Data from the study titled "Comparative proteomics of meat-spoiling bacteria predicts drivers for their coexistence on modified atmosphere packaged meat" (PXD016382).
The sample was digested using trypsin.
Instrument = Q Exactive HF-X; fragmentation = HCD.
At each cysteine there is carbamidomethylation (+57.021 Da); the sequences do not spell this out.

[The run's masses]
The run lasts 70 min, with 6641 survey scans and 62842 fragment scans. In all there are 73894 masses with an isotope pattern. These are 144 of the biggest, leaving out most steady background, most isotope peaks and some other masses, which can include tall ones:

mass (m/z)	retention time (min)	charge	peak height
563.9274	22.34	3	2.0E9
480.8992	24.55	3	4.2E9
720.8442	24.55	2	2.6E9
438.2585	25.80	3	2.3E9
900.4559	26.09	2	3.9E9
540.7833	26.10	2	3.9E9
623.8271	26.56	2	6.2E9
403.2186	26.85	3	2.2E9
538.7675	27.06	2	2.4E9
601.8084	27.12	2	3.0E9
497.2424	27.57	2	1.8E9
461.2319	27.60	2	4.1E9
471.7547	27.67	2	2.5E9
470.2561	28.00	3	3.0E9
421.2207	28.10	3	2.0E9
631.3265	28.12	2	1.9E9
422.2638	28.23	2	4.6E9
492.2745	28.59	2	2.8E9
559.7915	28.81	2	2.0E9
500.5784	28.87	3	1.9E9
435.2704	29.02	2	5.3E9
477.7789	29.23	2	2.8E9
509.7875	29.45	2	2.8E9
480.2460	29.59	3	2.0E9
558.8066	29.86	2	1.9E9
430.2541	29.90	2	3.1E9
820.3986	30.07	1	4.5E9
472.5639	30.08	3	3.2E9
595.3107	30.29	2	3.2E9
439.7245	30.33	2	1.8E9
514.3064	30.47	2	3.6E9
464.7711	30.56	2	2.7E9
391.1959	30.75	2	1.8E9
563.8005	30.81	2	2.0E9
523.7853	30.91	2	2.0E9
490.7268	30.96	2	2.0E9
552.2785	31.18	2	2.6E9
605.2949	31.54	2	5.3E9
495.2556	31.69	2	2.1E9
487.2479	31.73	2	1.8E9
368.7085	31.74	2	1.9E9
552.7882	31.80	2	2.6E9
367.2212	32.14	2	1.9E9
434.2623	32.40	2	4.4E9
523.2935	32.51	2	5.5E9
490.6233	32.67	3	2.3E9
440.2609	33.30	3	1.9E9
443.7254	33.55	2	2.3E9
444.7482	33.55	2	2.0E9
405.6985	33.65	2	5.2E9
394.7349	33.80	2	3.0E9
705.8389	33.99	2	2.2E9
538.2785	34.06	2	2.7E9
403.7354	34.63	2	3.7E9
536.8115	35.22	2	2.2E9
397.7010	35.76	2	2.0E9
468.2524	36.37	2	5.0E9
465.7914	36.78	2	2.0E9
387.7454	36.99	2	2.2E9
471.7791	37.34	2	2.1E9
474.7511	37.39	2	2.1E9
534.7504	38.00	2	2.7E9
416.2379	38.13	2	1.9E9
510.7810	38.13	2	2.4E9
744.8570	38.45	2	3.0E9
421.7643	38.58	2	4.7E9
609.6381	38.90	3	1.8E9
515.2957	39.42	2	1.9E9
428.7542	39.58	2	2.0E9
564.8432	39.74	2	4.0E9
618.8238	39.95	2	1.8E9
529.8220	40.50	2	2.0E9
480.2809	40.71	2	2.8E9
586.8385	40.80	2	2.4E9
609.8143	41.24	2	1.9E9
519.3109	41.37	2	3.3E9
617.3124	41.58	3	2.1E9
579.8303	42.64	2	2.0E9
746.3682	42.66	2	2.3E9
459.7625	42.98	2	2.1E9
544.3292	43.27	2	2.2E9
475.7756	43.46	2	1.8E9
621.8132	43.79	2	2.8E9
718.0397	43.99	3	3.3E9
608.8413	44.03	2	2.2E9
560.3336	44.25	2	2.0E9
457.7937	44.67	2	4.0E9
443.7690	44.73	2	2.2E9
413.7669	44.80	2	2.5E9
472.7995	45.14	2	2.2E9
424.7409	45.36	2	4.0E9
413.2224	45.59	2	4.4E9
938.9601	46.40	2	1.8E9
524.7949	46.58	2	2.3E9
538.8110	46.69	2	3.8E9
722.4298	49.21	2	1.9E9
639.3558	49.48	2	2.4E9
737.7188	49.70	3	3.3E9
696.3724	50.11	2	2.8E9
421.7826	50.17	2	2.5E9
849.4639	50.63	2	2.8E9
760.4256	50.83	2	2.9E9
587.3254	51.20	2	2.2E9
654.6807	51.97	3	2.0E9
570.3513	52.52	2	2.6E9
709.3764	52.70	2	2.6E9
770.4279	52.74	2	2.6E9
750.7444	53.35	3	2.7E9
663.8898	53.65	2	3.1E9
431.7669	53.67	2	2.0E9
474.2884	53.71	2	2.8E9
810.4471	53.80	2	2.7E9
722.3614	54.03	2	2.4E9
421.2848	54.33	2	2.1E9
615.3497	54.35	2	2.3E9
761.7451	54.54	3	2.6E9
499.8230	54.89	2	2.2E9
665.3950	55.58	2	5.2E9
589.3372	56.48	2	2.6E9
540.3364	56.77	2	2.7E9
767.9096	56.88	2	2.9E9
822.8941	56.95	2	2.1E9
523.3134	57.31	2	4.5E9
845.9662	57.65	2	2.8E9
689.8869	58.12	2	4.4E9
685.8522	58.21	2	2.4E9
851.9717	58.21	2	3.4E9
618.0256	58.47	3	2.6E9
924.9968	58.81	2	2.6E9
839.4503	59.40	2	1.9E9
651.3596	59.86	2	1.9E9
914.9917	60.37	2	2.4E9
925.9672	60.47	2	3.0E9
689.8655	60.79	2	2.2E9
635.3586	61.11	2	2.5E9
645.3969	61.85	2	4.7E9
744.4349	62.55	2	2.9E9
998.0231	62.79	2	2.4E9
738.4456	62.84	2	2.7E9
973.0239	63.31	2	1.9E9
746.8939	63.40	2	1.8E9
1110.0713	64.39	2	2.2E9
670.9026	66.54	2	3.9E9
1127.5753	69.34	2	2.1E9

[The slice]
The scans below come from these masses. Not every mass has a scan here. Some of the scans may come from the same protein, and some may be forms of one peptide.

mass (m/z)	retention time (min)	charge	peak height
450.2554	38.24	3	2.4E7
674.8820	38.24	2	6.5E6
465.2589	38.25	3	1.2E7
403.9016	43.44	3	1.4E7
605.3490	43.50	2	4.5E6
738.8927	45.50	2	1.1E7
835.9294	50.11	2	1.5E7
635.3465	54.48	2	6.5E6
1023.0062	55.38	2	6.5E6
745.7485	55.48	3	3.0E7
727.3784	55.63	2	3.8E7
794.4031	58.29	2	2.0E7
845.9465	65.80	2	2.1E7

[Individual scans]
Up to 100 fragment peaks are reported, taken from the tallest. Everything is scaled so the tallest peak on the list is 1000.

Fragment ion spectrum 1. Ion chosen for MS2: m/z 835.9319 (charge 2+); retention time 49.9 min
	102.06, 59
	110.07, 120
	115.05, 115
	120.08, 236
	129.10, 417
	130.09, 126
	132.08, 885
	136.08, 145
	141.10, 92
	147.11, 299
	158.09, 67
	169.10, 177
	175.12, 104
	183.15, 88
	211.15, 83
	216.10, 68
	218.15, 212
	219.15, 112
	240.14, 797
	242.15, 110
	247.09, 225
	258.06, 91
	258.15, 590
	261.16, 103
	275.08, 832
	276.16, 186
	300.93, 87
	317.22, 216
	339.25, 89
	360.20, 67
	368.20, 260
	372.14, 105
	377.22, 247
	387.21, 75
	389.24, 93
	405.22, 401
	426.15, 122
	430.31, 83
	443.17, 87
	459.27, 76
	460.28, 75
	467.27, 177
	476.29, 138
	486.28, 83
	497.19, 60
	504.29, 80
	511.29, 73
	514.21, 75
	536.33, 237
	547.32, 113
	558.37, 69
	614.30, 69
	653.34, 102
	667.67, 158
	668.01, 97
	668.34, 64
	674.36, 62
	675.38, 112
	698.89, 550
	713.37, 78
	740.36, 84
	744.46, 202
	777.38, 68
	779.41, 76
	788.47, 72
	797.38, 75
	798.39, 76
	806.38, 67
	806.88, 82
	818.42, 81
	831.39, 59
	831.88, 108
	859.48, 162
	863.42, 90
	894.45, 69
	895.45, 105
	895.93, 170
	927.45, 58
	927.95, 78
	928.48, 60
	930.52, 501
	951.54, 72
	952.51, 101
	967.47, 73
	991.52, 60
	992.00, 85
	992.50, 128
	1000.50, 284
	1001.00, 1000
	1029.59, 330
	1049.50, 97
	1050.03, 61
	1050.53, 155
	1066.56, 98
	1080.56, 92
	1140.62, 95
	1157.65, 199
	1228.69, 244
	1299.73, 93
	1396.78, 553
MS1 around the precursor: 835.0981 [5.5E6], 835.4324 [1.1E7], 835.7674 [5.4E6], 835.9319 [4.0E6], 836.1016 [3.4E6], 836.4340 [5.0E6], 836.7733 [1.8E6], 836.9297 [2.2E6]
Peak assignments: y1 +K at 147.11, y2 +A at 218.15, y3 +V at 317.22, y4 +I at 430.31, y5 +Q at 558.37, y7 +DW at 859.48, y8 +A at 930.52, y9 +V at 1029.59, y10 +Q at 1157.65, y11 +A at 1228.69, y12 +A at 1299.73, y13 +P at 1396.78, y13²⁺ at 698.89, b2 +NC at 275.08, b3 +P at 372.14, b4 +A at 443.17, y1-H2O at 129.10, y1-NH3 at 130.09, y10-NH3 at 1140.62, b2-NH3 at 258.06, b4-NH3 at 426.15, b5-NH3 at 497.19, a2 at 247.09, internal PAA at 240.14, internal PAAQ at 368.20, internal PAAQV at 467.27
Leading candidate: NCPAAQVADWQIVAK
Probability: 0.99
Other possibilities: -

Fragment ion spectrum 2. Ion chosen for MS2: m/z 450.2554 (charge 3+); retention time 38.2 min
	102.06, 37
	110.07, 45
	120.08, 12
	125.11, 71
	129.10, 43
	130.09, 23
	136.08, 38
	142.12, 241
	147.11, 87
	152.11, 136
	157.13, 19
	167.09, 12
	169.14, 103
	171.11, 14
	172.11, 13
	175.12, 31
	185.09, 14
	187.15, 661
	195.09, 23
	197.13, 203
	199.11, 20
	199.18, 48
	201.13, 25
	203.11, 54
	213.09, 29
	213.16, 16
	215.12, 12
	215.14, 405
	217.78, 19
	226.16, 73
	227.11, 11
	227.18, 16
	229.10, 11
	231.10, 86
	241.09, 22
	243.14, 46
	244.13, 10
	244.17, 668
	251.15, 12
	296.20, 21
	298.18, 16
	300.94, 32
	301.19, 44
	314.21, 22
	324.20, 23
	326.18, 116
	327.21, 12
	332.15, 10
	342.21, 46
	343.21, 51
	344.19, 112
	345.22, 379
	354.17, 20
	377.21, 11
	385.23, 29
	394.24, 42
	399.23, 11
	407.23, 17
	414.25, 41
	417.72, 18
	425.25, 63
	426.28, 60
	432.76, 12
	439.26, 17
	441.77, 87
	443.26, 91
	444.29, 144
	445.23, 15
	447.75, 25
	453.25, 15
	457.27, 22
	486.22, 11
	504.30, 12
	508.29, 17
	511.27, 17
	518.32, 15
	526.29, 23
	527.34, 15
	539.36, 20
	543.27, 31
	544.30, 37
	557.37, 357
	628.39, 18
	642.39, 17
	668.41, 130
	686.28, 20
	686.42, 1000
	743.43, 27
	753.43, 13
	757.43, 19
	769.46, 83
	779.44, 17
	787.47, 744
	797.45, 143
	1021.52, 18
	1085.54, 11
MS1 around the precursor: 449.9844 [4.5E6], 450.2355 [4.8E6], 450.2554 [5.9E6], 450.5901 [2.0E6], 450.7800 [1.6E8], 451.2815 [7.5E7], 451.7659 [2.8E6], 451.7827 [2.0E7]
Peak assignments: y1 +R at 175.12, y3 +PA at 343.21, y3²⁺ at 172.11, y4 +A at 414.25, y5 +I at 527.34, y6 +T at 628.39, y7 +E at 757.43, y8²⁺ +H at 447.75, y9²⁺ +L at 504.30, b2 +NN at 229.10, E immonium at 102.06, H immonium at 110.07
Leading candidate: NNILHETIAPAR
Probability: 0.90
Other possibilities: -
Probably mixed in: LTELVTPK, charge 2, m/z 450.78; its peaks: y1 at 147.11, b2 at 215.14, y2 at 244.17, b3 at 344.19, y3 at 345.22, y4 at 444.29, b4 at 457.27, y5 at 557.37, y6 at 686.42, y7 at 787.47

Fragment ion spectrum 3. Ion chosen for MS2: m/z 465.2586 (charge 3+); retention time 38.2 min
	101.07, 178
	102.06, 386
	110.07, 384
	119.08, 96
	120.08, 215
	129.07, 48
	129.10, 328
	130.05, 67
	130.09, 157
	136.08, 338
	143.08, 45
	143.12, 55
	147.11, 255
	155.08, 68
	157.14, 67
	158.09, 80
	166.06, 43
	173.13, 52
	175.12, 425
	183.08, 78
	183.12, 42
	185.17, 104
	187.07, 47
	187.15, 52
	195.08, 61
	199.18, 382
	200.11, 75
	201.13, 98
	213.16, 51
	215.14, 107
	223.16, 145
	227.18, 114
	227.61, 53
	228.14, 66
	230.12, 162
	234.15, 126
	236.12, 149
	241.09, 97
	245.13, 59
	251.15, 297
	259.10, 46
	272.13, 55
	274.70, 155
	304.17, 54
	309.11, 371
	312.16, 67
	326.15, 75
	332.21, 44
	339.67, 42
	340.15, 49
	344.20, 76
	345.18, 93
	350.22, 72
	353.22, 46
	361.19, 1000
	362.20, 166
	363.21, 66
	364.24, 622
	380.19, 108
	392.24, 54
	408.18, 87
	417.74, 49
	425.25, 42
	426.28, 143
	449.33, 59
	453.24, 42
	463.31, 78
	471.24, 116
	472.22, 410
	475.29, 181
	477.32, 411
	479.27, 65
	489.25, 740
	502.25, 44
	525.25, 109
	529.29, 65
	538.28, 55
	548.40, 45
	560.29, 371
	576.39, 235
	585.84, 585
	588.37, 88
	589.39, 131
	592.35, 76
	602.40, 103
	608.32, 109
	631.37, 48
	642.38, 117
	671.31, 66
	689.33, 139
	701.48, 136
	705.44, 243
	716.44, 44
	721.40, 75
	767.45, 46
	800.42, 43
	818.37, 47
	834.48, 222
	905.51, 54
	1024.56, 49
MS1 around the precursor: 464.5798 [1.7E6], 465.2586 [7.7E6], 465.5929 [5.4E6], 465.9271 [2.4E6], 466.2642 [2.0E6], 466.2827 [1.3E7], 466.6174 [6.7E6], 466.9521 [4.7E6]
Peak assignments: -
Leading candidate: unidentified

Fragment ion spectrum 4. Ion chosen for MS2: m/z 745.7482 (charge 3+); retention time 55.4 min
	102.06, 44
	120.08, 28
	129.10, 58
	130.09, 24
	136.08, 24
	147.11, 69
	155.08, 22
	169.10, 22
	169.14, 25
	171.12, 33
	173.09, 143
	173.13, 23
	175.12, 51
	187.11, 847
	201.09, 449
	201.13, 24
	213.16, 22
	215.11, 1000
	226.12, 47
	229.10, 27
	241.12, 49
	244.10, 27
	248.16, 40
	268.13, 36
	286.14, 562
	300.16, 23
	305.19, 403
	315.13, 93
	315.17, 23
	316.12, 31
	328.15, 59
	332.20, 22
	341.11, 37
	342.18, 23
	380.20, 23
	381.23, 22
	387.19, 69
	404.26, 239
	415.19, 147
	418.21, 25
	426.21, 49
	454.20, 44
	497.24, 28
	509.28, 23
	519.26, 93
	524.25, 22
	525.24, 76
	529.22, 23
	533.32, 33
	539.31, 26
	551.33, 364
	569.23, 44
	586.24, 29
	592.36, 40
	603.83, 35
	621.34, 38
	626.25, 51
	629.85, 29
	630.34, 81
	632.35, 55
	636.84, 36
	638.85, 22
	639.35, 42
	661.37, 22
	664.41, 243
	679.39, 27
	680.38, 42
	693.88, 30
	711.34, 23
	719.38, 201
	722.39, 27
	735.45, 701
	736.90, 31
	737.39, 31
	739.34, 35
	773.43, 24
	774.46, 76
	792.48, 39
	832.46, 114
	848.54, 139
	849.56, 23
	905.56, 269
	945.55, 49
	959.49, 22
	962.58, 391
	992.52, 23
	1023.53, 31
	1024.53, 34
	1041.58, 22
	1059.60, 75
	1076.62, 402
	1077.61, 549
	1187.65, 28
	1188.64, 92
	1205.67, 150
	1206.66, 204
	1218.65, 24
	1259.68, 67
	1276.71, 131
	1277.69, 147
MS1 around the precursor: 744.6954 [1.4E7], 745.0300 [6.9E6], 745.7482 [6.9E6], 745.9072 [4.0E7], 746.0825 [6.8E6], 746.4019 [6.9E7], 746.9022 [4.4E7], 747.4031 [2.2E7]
Peak assignments: y1 +R at 175.12, y3 +QD at 418.21, y4 +T at 519.26, y5 +I at 632.35, y6 +S at 719.38, y7 +L at 832.46, y8 +L at 945.55, y11 +GSE at 1218.65, y13²⁺ +PQ at 722.39, b3 +IEH at 380.20, b5 +LV at 592.36, b6 +S at 679.39, b7 +L at 792.48, b6-H2O at 661.37, b7-H2O at 774.46, b12-H2O²⁺ at 636.84, b13-NH3²⁺ at 693.88, E immonium at 102.06
Leading candidate: IEHLVSLPQGSELLSITQDR
Probability: 0.90
Other possibilities: -
Probably mixed in: DVAENGGIALFVGTK, charge 2, m/z 745.91; its peaks: y1 at 147.11, b2 at 215.11, y2 at 248.16, b3 at 286.14, y3 at 305.19, y4 at 404.26, b4 at 415.19, y5 at 551.33, y6 at 664.41, y7 at 735.45, y8 at 848.54, y9 at 905.56, y10 at 962.58, y11 at 1076.62, y12 at 1205.67, y13 at 1276.71

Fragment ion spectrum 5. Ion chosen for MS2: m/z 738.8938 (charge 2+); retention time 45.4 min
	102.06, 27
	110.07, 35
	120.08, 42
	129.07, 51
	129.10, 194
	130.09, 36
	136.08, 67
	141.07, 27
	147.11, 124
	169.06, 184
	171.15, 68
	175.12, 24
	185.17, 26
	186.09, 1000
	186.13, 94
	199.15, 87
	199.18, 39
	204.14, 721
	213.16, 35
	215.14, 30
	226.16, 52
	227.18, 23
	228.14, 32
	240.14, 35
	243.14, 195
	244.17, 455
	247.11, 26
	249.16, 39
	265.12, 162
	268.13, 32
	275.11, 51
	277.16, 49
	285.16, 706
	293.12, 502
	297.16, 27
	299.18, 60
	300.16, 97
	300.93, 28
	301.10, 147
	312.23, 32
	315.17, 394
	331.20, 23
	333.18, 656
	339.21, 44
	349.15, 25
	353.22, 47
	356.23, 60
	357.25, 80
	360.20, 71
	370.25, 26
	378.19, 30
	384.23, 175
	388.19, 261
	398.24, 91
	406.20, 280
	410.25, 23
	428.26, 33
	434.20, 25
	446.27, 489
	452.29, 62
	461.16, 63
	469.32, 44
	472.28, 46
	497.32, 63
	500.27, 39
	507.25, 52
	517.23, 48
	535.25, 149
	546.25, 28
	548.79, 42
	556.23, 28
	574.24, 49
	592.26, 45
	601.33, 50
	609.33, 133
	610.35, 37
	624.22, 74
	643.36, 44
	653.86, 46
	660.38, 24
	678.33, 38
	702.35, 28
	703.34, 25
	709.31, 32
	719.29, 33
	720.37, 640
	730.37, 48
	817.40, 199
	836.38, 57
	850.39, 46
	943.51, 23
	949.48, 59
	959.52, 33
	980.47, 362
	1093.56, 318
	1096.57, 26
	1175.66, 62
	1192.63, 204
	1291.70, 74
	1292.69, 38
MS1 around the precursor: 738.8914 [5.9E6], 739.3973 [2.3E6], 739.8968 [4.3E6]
Peak assignments: y1 +K at 147.11, y2 +P at 244.17, y3 +I at 357.25, y4 +D at 472.28, y5 +E at 601.33, y6 +E at 730.37, y7 +S at 817.40, y8 +Y at 980.47, y9 +L at 1093.56, y10 +V at 1192.63, y11 +V at 1291.70, b2 +GQ at 186.09, b3 +V at 285.16, b4 +V at 384.23, b5 +L at 497.32, b6 +Y at 660.38, y1-H2O at 129.10, y1-NH3 at 130.09, y2-H2O at 226.16, b2-NH3 at 169.06, b3-NH3 at 268.13, b6-NH3 at 643.36, a4 at 356.23, a5 at 469.32, internal VVL at 312.23, internal SEED at 461.16, E immonium at 102.06, Y immonium at 136.08
Leading candidate: GQVVLYSEEDIPK
Probability: 0.99
Other possibilities: -

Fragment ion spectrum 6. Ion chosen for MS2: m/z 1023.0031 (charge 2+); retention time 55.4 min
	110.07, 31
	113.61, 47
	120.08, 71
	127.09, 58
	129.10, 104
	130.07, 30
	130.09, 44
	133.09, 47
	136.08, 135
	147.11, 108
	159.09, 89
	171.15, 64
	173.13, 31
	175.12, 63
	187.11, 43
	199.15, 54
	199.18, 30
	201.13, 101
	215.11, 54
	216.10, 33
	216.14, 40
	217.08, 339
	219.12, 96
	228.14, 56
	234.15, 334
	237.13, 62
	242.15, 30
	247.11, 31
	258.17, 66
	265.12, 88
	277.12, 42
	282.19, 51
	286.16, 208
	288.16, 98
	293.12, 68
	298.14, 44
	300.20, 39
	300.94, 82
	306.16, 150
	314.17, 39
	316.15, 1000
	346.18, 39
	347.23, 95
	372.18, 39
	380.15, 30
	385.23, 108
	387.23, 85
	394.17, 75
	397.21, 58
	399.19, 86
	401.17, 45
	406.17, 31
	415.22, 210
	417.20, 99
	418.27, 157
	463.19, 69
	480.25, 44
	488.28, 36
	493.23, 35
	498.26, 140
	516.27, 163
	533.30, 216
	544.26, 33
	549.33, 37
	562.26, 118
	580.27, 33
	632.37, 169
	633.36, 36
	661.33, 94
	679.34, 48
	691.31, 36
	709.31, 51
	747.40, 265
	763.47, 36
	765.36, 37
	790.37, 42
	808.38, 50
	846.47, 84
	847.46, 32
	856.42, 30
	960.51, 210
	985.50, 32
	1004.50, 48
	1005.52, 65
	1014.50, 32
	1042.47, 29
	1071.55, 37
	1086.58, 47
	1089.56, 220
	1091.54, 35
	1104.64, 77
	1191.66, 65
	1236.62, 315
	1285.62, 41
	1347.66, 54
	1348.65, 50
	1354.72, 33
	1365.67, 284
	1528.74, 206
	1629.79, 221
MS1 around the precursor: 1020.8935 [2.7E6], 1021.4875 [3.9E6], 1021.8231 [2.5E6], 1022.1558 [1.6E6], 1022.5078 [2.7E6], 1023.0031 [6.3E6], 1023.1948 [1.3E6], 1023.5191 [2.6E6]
Peak assignments: y1 +K at 147.11, y2 +S at 234.15, y3 +I at 347.23, y4 +A at 418.27, y5 +D at 533.30, y6 +V at 632.37, y7 +D at 747.40, y8 +V at 846.47, y9 +N at 960.51, y10 +E at 1089.56, y11 +F at 1236.62, y12 +E at 1365.67, y13 +Y at 1528.74, y14 +T at 1629.79, b2 +TD at 217.08, b3 +V at 316.15, b4 +V at 415.22, b5 +T at 516.27, b6 +Y at 679.34, b7 +E at 808.38, y1-H2O at 129.10, y1-NH3 at 130.09, y2-H2O at 216.14, y10-H2O at 1071.55, y12-H2O at 1347.66, y12-NH3 at 1348.65, y15-NH3²⁺ at 856.42, b3-H2O at 298.14, b4-H2O at 397.21, b5-H2O at 498.26, b6-H2O at 661.33, b7-H2O at 790.37, a3 at 288.16, a4 at 387.23, a5 at 488.28, internal VV-CO at 171.15, internal VT-CO at 173.13, internal DV-CO at 187.11, internal VV at 199.15, internal VT at 201.13, internal DV at 215.11, internal TY-CO at 237.13, internal TY-H2O at 247.11, internal TY at 265.12, internal EF at 277.12, internal VVT-H2O at 282.19, internal YE at 293.12, internal VVT at 300.20, internal DVV at 314.17, internal TYE at 394.17, internal DVDA at 401.17, internal EFE at 406.17, internal VTYE at 493.23, F immonium at 120.08, Y immonium at 136.08
Leading candidate: TDVVTYEFENVDVDAISK with an M+1 precursor
Probability: 0.99
Other possibilities: -

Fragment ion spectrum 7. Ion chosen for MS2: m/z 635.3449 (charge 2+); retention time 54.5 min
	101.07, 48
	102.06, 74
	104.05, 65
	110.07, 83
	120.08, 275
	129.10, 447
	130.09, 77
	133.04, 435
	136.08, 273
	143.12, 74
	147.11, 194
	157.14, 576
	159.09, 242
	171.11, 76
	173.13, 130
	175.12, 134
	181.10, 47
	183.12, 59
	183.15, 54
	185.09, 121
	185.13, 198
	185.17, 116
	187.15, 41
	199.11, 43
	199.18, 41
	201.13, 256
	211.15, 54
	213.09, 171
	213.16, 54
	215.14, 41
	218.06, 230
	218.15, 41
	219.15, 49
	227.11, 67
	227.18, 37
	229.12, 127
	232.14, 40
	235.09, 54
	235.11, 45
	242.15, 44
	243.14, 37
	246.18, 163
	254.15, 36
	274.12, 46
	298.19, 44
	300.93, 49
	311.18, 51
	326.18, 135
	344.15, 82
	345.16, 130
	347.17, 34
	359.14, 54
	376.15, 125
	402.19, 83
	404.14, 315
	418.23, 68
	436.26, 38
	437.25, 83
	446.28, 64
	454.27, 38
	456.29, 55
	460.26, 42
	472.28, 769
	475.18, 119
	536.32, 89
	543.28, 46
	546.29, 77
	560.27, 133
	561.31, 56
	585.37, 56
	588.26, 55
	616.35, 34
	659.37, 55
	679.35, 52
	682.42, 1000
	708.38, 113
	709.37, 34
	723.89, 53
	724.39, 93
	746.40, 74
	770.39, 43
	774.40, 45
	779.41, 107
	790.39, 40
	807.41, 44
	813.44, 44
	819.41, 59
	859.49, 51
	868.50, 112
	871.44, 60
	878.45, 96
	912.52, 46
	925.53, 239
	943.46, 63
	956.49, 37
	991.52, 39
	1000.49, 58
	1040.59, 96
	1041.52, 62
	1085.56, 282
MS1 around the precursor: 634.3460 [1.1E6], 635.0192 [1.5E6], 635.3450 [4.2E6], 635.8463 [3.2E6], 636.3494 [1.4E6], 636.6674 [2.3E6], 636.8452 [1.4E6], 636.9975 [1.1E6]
Peak assignments: y1 +K at 147.11, y2 +V at 246.18, y4 +PE at 472.28, y5 +L at 585.37, y6 +P at 682.42, y7 +W at 868.50, y8 +G at 925.53, y9 +C at 1085.56, y9²⁺ at 543.28, b2 +AI at 185.13, b3 +C at 345.16, b4 +G at 402.19, b5 +W at 588.26, y1-H2O at 129.10, y1-NH3 at 130.09, y4-H2O at 454.27, a2 at 157.14, a5 at 560.27, internal PEV at 326.18, internal CGW at 404.14, internal PLPE at 437.25, internal PLPEV at 536.32, E immonium at 102.06, C(cam) immonium at 133.04, W immonium at 159.09
Leading candidate: AICGWPLPEVK
Probability: 0.99
Other possibilities: -
Probably mixed in: LDDFAFDLSAR, charge 2, m/z 635.32; its peaks: y1 at 175.12, b2 at 229.12, b3 at 344.15, y4 at 446.28, y5 at 561.31, y6 at 708.38, y7 at 779.41, y9 at 1041.52

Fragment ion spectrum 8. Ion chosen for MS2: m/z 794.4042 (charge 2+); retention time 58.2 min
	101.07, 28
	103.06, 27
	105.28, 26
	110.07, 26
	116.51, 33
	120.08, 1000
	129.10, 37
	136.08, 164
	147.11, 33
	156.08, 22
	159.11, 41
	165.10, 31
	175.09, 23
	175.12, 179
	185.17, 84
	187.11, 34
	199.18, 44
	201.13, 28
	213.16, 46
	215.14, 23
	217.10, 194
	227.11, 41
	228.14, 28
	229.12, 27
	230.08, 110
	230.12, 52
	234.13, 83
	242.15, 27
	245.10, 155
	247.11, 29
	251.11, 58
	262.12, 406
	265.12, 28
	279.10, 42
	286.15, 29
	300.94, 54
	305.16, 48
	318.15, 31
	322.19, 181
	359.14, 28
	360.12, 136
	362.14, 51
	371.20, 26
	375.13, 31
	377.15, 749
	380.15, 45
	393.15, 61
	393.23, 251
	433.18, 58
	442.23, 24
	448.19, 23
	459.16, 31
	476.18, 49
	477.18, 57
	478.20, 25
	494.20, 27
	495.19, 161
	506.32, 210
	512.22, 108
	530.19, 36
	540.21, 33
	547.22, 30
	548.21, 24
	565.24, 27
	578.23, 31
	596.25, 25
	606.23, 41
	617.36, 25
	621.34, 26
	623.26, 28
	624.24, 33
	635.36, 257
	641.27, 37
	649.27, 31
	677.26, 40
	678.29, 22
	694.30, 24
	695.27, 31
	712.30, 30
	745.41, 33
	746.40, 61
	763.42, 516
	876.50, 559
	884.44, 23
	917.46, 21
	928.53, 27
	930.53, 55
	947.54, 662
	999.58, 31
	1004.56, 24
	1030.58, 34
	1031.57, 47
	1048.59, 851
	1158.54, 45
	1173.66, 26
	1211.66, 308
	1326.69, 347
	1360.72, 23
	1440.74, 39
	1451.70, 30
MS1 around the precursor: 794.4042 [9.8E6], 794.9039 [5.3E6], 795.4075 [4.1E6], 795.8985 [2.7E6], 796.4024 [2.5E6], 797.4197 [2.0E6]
Peak assignments: y1 +R at 175.12, y2 +F at 322.19, y3 +A at 393.23, y4 +L at 506.32, y5 +E at 635.36, y6 +Q at 763.42, y7 +L at 876.50, y8 +A at 947.54, y9 +T at 1048.59, y10 +Y at 1211.66, y11 +D at 1326.69, y12 +N at 1440.74, b2 +FN at 262.12, b3 +D at 377.15, b4 +Y at 540.21, b5 +T at 641.27, b6 +A at 712.30, y2-NH3 at 305.16, y6-H2O at 745.41, y6-NH3 at 746.40, y9-H2O at 1030.58, y9-NH3 at 1031.57, b2-NH3 at 245.10, b3-H2O at 359.14, b3-NH3 at 360.12, b5-H2O at 623.26, b5-NH3 at 624.24, b6-H2O at 694.30, b6-NH3 at 695.27, a2 at 234.13, a4 at 512.22, internal ND at 230.08, internal LQ at 242.15, internal YT-H2O at 247.11, internal DY-CO at 251.11, internal YT at 265.12, internal DY at 279.10, internal DYT-H2O at 362.14, internal LQE at 371.20, internal DYT at 380.15, internal NDY at 393.15, internal ALQE at 442.23, Q immonium at 101.07, F immonium at 120.08, Y immonium at 136.08
Leading candidate: FNDYTALQELAFR
Probability: 0.99
Other possibilities: -

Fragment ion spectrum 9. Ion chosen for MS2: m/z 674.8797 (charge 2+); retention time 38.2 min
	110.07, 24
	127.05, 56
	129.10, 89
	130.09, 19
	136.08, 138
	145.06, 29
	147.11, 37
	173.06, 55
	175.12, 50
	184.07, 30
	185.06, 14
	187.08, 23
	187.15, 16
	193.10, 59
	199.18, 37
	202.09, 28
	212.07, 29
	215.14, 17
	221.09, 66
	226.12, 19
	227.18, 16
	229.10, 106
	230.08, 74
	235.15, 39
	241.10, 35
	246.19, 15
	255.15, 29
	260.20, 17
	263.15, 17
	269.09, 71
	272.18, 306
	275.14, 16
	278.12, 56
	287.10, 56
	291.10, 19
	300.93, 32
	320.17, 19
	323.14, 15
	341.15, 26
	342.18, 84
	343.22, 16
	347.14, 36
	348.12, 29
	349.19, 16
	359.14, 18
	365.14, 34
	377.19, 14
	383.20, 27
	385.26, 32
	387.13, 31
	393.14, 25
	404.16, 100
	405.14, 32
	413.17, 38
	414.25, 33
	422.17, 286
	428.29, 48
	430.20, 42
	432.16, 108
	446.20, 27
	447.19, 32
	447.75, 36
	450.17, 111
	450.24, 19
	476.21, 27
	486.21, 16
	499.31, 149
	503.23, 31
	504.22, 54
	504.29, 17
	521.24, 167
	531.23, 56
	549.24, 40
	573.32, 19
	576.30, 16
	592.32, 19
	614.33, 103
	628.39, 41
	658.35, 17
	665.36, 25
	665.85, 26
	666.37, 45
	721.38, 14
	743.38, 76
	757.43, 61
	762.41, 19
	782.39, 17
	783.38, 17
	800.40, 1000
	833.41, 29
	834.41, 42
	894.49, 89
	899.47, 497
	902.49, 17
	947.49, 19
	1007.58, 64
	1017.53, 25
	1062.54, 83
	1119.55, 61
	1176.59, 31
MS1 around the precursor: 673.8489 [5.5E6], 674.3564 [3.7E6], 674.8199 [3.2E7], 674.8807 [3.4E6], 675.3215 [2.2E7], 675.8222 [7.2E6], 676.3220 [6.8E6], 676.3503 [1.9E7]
The same neutral mass as scan 2, in a different charge state and at about the same time. The peaks in common include scan 2's b2, y1, y3, y4, y6, y7, y8²⁺ and y9²⁺.
Peak assignments: y1 +R at 175.12, y3 +PA at 343.22, y4 +A at 414.25, y6 +TI at 628.39, y7 +E at 757.43, y8 +H at 894.49, y8²⁺ at 447.75, y9 +L at 1007.58, y9²⁺ at 504.29, b2 +NN at 229.10, b3 +I at 342.18, b5 +LH at 592.32, b6 +E at 721.38, b2-NH3 at 212.07, p-NH3²⁺ at 666.37, H immonium at 110.07
Leading candidate: NNILHETIAPAR
Probability: 0.80
Other possibilities: NNILHETIAAPR (0.10)

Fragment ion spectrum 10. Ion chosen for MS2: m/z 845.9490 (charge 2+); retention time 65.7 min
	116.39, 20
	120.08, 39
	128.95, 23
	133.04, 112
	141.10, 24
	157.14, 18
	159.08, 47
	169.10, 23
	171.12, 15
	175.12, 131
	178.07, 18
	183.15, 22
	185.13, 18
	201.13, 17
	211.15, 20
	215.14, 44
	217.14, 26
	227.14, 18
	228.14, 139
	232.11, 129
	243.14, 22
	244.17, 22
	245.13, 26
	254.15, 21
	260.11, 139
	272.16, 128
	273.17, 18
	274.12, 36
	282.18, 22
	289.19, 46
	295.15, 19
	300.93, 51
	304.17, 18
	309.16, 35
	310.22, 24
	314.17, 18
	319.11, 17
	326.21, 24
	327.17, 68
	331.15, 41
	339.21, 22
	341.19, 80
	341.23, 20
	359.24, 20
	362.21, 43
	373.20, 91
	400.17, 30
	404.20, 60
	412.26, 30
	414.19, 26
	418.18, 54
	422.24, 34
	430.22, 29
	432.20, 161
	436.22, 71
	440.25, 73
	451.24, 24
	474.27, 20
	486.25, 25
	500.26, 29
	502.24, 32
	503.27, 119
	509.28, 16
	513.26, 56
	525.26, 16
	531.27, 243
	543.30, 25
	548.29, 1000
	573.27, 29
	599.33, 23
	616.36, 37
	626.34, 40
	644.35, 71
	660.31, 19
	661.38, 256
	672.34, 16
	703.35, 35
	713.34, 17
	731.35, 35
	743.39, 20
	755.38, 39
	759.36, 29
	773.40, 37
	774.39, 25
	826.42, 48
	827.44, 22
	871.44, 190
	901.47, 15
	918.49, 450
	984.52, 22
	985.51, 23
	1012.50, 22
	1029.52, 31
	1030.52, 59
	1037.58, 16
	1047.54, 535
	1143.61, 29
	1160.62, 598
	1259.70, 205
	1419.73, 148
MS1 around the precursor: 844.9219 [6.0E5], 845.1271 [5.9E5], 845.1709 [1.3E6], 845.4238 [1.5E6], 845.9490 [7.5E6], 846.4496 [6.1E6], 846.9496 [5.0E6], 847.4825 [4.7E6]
Peak assignments: y1 +R at 175.12, y2 +E at 304.17, y3 +F at 451.24, y4 +P at 548.29, y5 +I at 661.38, y7 +AW at 918.49, y8 +E at 1047.54, y9 +L at 1160.62, y10 +V at 1259.70, y11 +C at 1419.73, b2 +TG at 159.08, b3 +I at 272.16, b4 +C at 432.20, b5 +V at 531.27, b6 +L at 644.35, b7 +E at 773.40, b9 +AW at 1030.52, b10 +I at 1143.61, y7-NH3 at 901.47, y8-H2O at 1029.52, b3-H2O at 254.15, b4-H2O at 414.19, b5-H2O at 513.26, b6-H2O at 626.34, b7-H2O at 755.38, b8-H2O at 826.42, b9-H2O at 1012.50, a3 at 244.17, a4 at 404.20, a5 at 503.27, a6 at 616.36, internal GI at 171.12, internal IP-CO at 183.15, internal IP at 211.15, internal LE-CO at 215.14, internal CV-CO at 232.11, internal LE at 243.14, internal PF at 245.13, internal CV at 260.11, internal IC at 274.12, internal LEA at 314.17, internal GIC at 331.15, internal ICV at 373.20, internal GICV at 430.22, internal LEAW at 500.26, internal CVLE at 502.24, F immonium at 120.08, C(cam) immonium at 133.04
Leading candidate: TGICVLEAWIPFER
Probability: 0.99
Other possibilities: -

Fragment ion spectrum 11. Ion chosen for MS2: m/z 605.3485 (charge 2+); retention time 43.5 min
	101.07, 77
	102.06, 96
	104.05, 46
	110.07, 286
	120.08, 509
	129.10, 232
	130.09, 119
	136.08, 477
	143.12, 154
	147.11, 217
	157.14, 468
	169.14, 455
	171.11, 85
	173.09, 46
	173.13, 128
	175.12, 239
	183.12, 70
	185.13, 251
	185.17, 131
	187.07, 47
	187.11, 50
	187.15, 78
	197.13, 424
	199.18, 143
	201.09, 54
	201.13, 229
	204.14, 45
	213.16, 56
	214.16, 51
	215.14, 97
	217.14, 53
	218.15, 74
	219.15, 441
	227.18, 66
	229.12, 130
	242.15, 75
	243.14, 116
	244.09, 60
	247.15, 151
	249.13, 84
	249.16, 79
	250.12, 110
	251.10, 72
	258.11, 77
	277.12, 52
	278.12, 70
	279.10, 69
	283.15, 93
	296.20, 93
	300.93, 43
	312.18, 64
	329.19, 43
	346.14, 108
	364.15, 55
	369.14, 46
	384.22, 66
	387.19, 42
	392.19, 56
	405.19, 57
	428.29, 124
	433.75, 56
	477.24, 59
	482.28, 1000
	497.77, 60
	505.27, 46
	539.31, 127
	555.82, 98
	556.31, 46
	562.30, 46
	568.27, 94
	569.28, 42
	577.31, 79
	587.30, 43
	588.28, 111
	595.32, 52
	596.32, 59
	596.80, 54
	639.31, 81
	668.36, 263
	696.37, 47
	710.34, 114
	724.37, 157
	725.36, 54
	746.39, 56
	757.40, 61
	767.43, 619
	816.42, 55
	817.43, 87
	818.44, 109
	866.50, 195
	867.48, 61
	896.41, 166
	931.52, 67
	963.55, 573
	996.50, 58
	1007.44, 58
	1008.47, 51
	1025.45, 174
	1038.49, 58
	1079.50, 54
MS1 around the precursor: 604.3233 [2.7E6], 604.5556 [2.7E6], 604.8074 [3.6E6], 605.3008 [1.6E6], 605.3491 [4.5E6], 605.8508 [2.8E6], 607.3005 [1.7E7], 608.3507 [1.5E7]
Peak assignments: y1 +R at 175.12, y2 +H at 312.18, y4 +NL at 539.31, y5 +E at 668.36, y6 +V at 767.43, y6²⁺ at 384.22, y7 +V at 866.50, y7²⁺ at 433.75, y8 +P at 963.55, y8²⁺ at 482.28, y9²⁺ +F at 555.82, b2 +VF at 247.15, a2 at 219.15, internal PVV at 296.20, E immonium at 102.06, H immonium at 110.07, F immonium at 120.08
Leading candidate: VFPVVENLHR
Probability: 0.99
Other possibilities: -

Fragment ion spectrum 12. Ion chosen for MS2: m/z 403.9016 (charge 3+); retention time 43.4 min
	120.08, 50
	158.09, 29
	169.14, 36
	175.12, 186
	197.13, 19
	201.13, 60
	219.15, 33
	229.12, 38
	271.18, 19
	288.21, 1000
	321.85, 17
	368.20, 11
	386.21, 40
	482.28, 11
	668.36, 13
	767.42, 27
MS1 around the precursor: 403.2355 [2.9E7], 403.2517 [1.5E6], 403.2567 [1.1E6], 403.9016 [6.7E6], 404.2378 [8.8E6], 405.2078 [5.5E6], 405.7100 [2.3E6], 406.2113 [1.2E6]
Same neutral mass as scan 11, at another charge and at about the same time. The peaks in common include scan 11's y1, y5, y6 and y8²⁺.
Peak assignments: y1 +R at 175.12, y5 at 668.36, y6 +V at 767.42, y8²⁺ +PV at 482.28, y1-NH3 at 158.09, a2 at 219.15, F immonium at 120.08
Leading candidate: VFPVVENLHR
Probability: 0.90
Other possibilities: -

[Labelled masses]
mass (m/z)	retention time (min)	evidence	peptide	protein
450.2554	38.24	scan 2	NNILHETIAPAR	purK
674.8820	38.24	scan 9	NNILHETIAPAR (uncertain)	purK, if the peptide is right
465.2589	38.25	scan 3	not assigned	-
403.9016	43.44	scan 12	VFPVVENLHR	purK
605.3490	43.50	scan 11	VFPVVENLHR	purK
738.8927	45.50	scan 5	GQVVLYSEEDIPK	purK
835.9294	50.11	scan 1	NCPAAQVADWQIVAK	purK
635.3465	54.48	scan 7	AICGWPLPEVK	purK
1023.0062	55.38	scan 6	TDVVTYEFENVDVDAISK with an M+1 precursor	purK
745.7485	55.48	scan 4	IEHLVSLPQGSELLSITQDR	purK
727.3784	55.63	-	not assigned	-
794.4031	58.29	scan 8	FNDYTALQELAFR	purK
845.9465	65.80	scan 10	TGICVLEAWIPFER	purK

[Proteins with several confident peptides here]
- Scans 1, 2, 4, 5, 6, 7, 8, 10, 11 and 12: 9 peptides of N5-carboxyaminoimidazole ribonucleotide synthase (purK, A0AAW9K4F7). These scans cover residues 42-107, 157-169, 176-189, 205-226 and 295-305 of its 373 residues. Scan 9 may belong here too.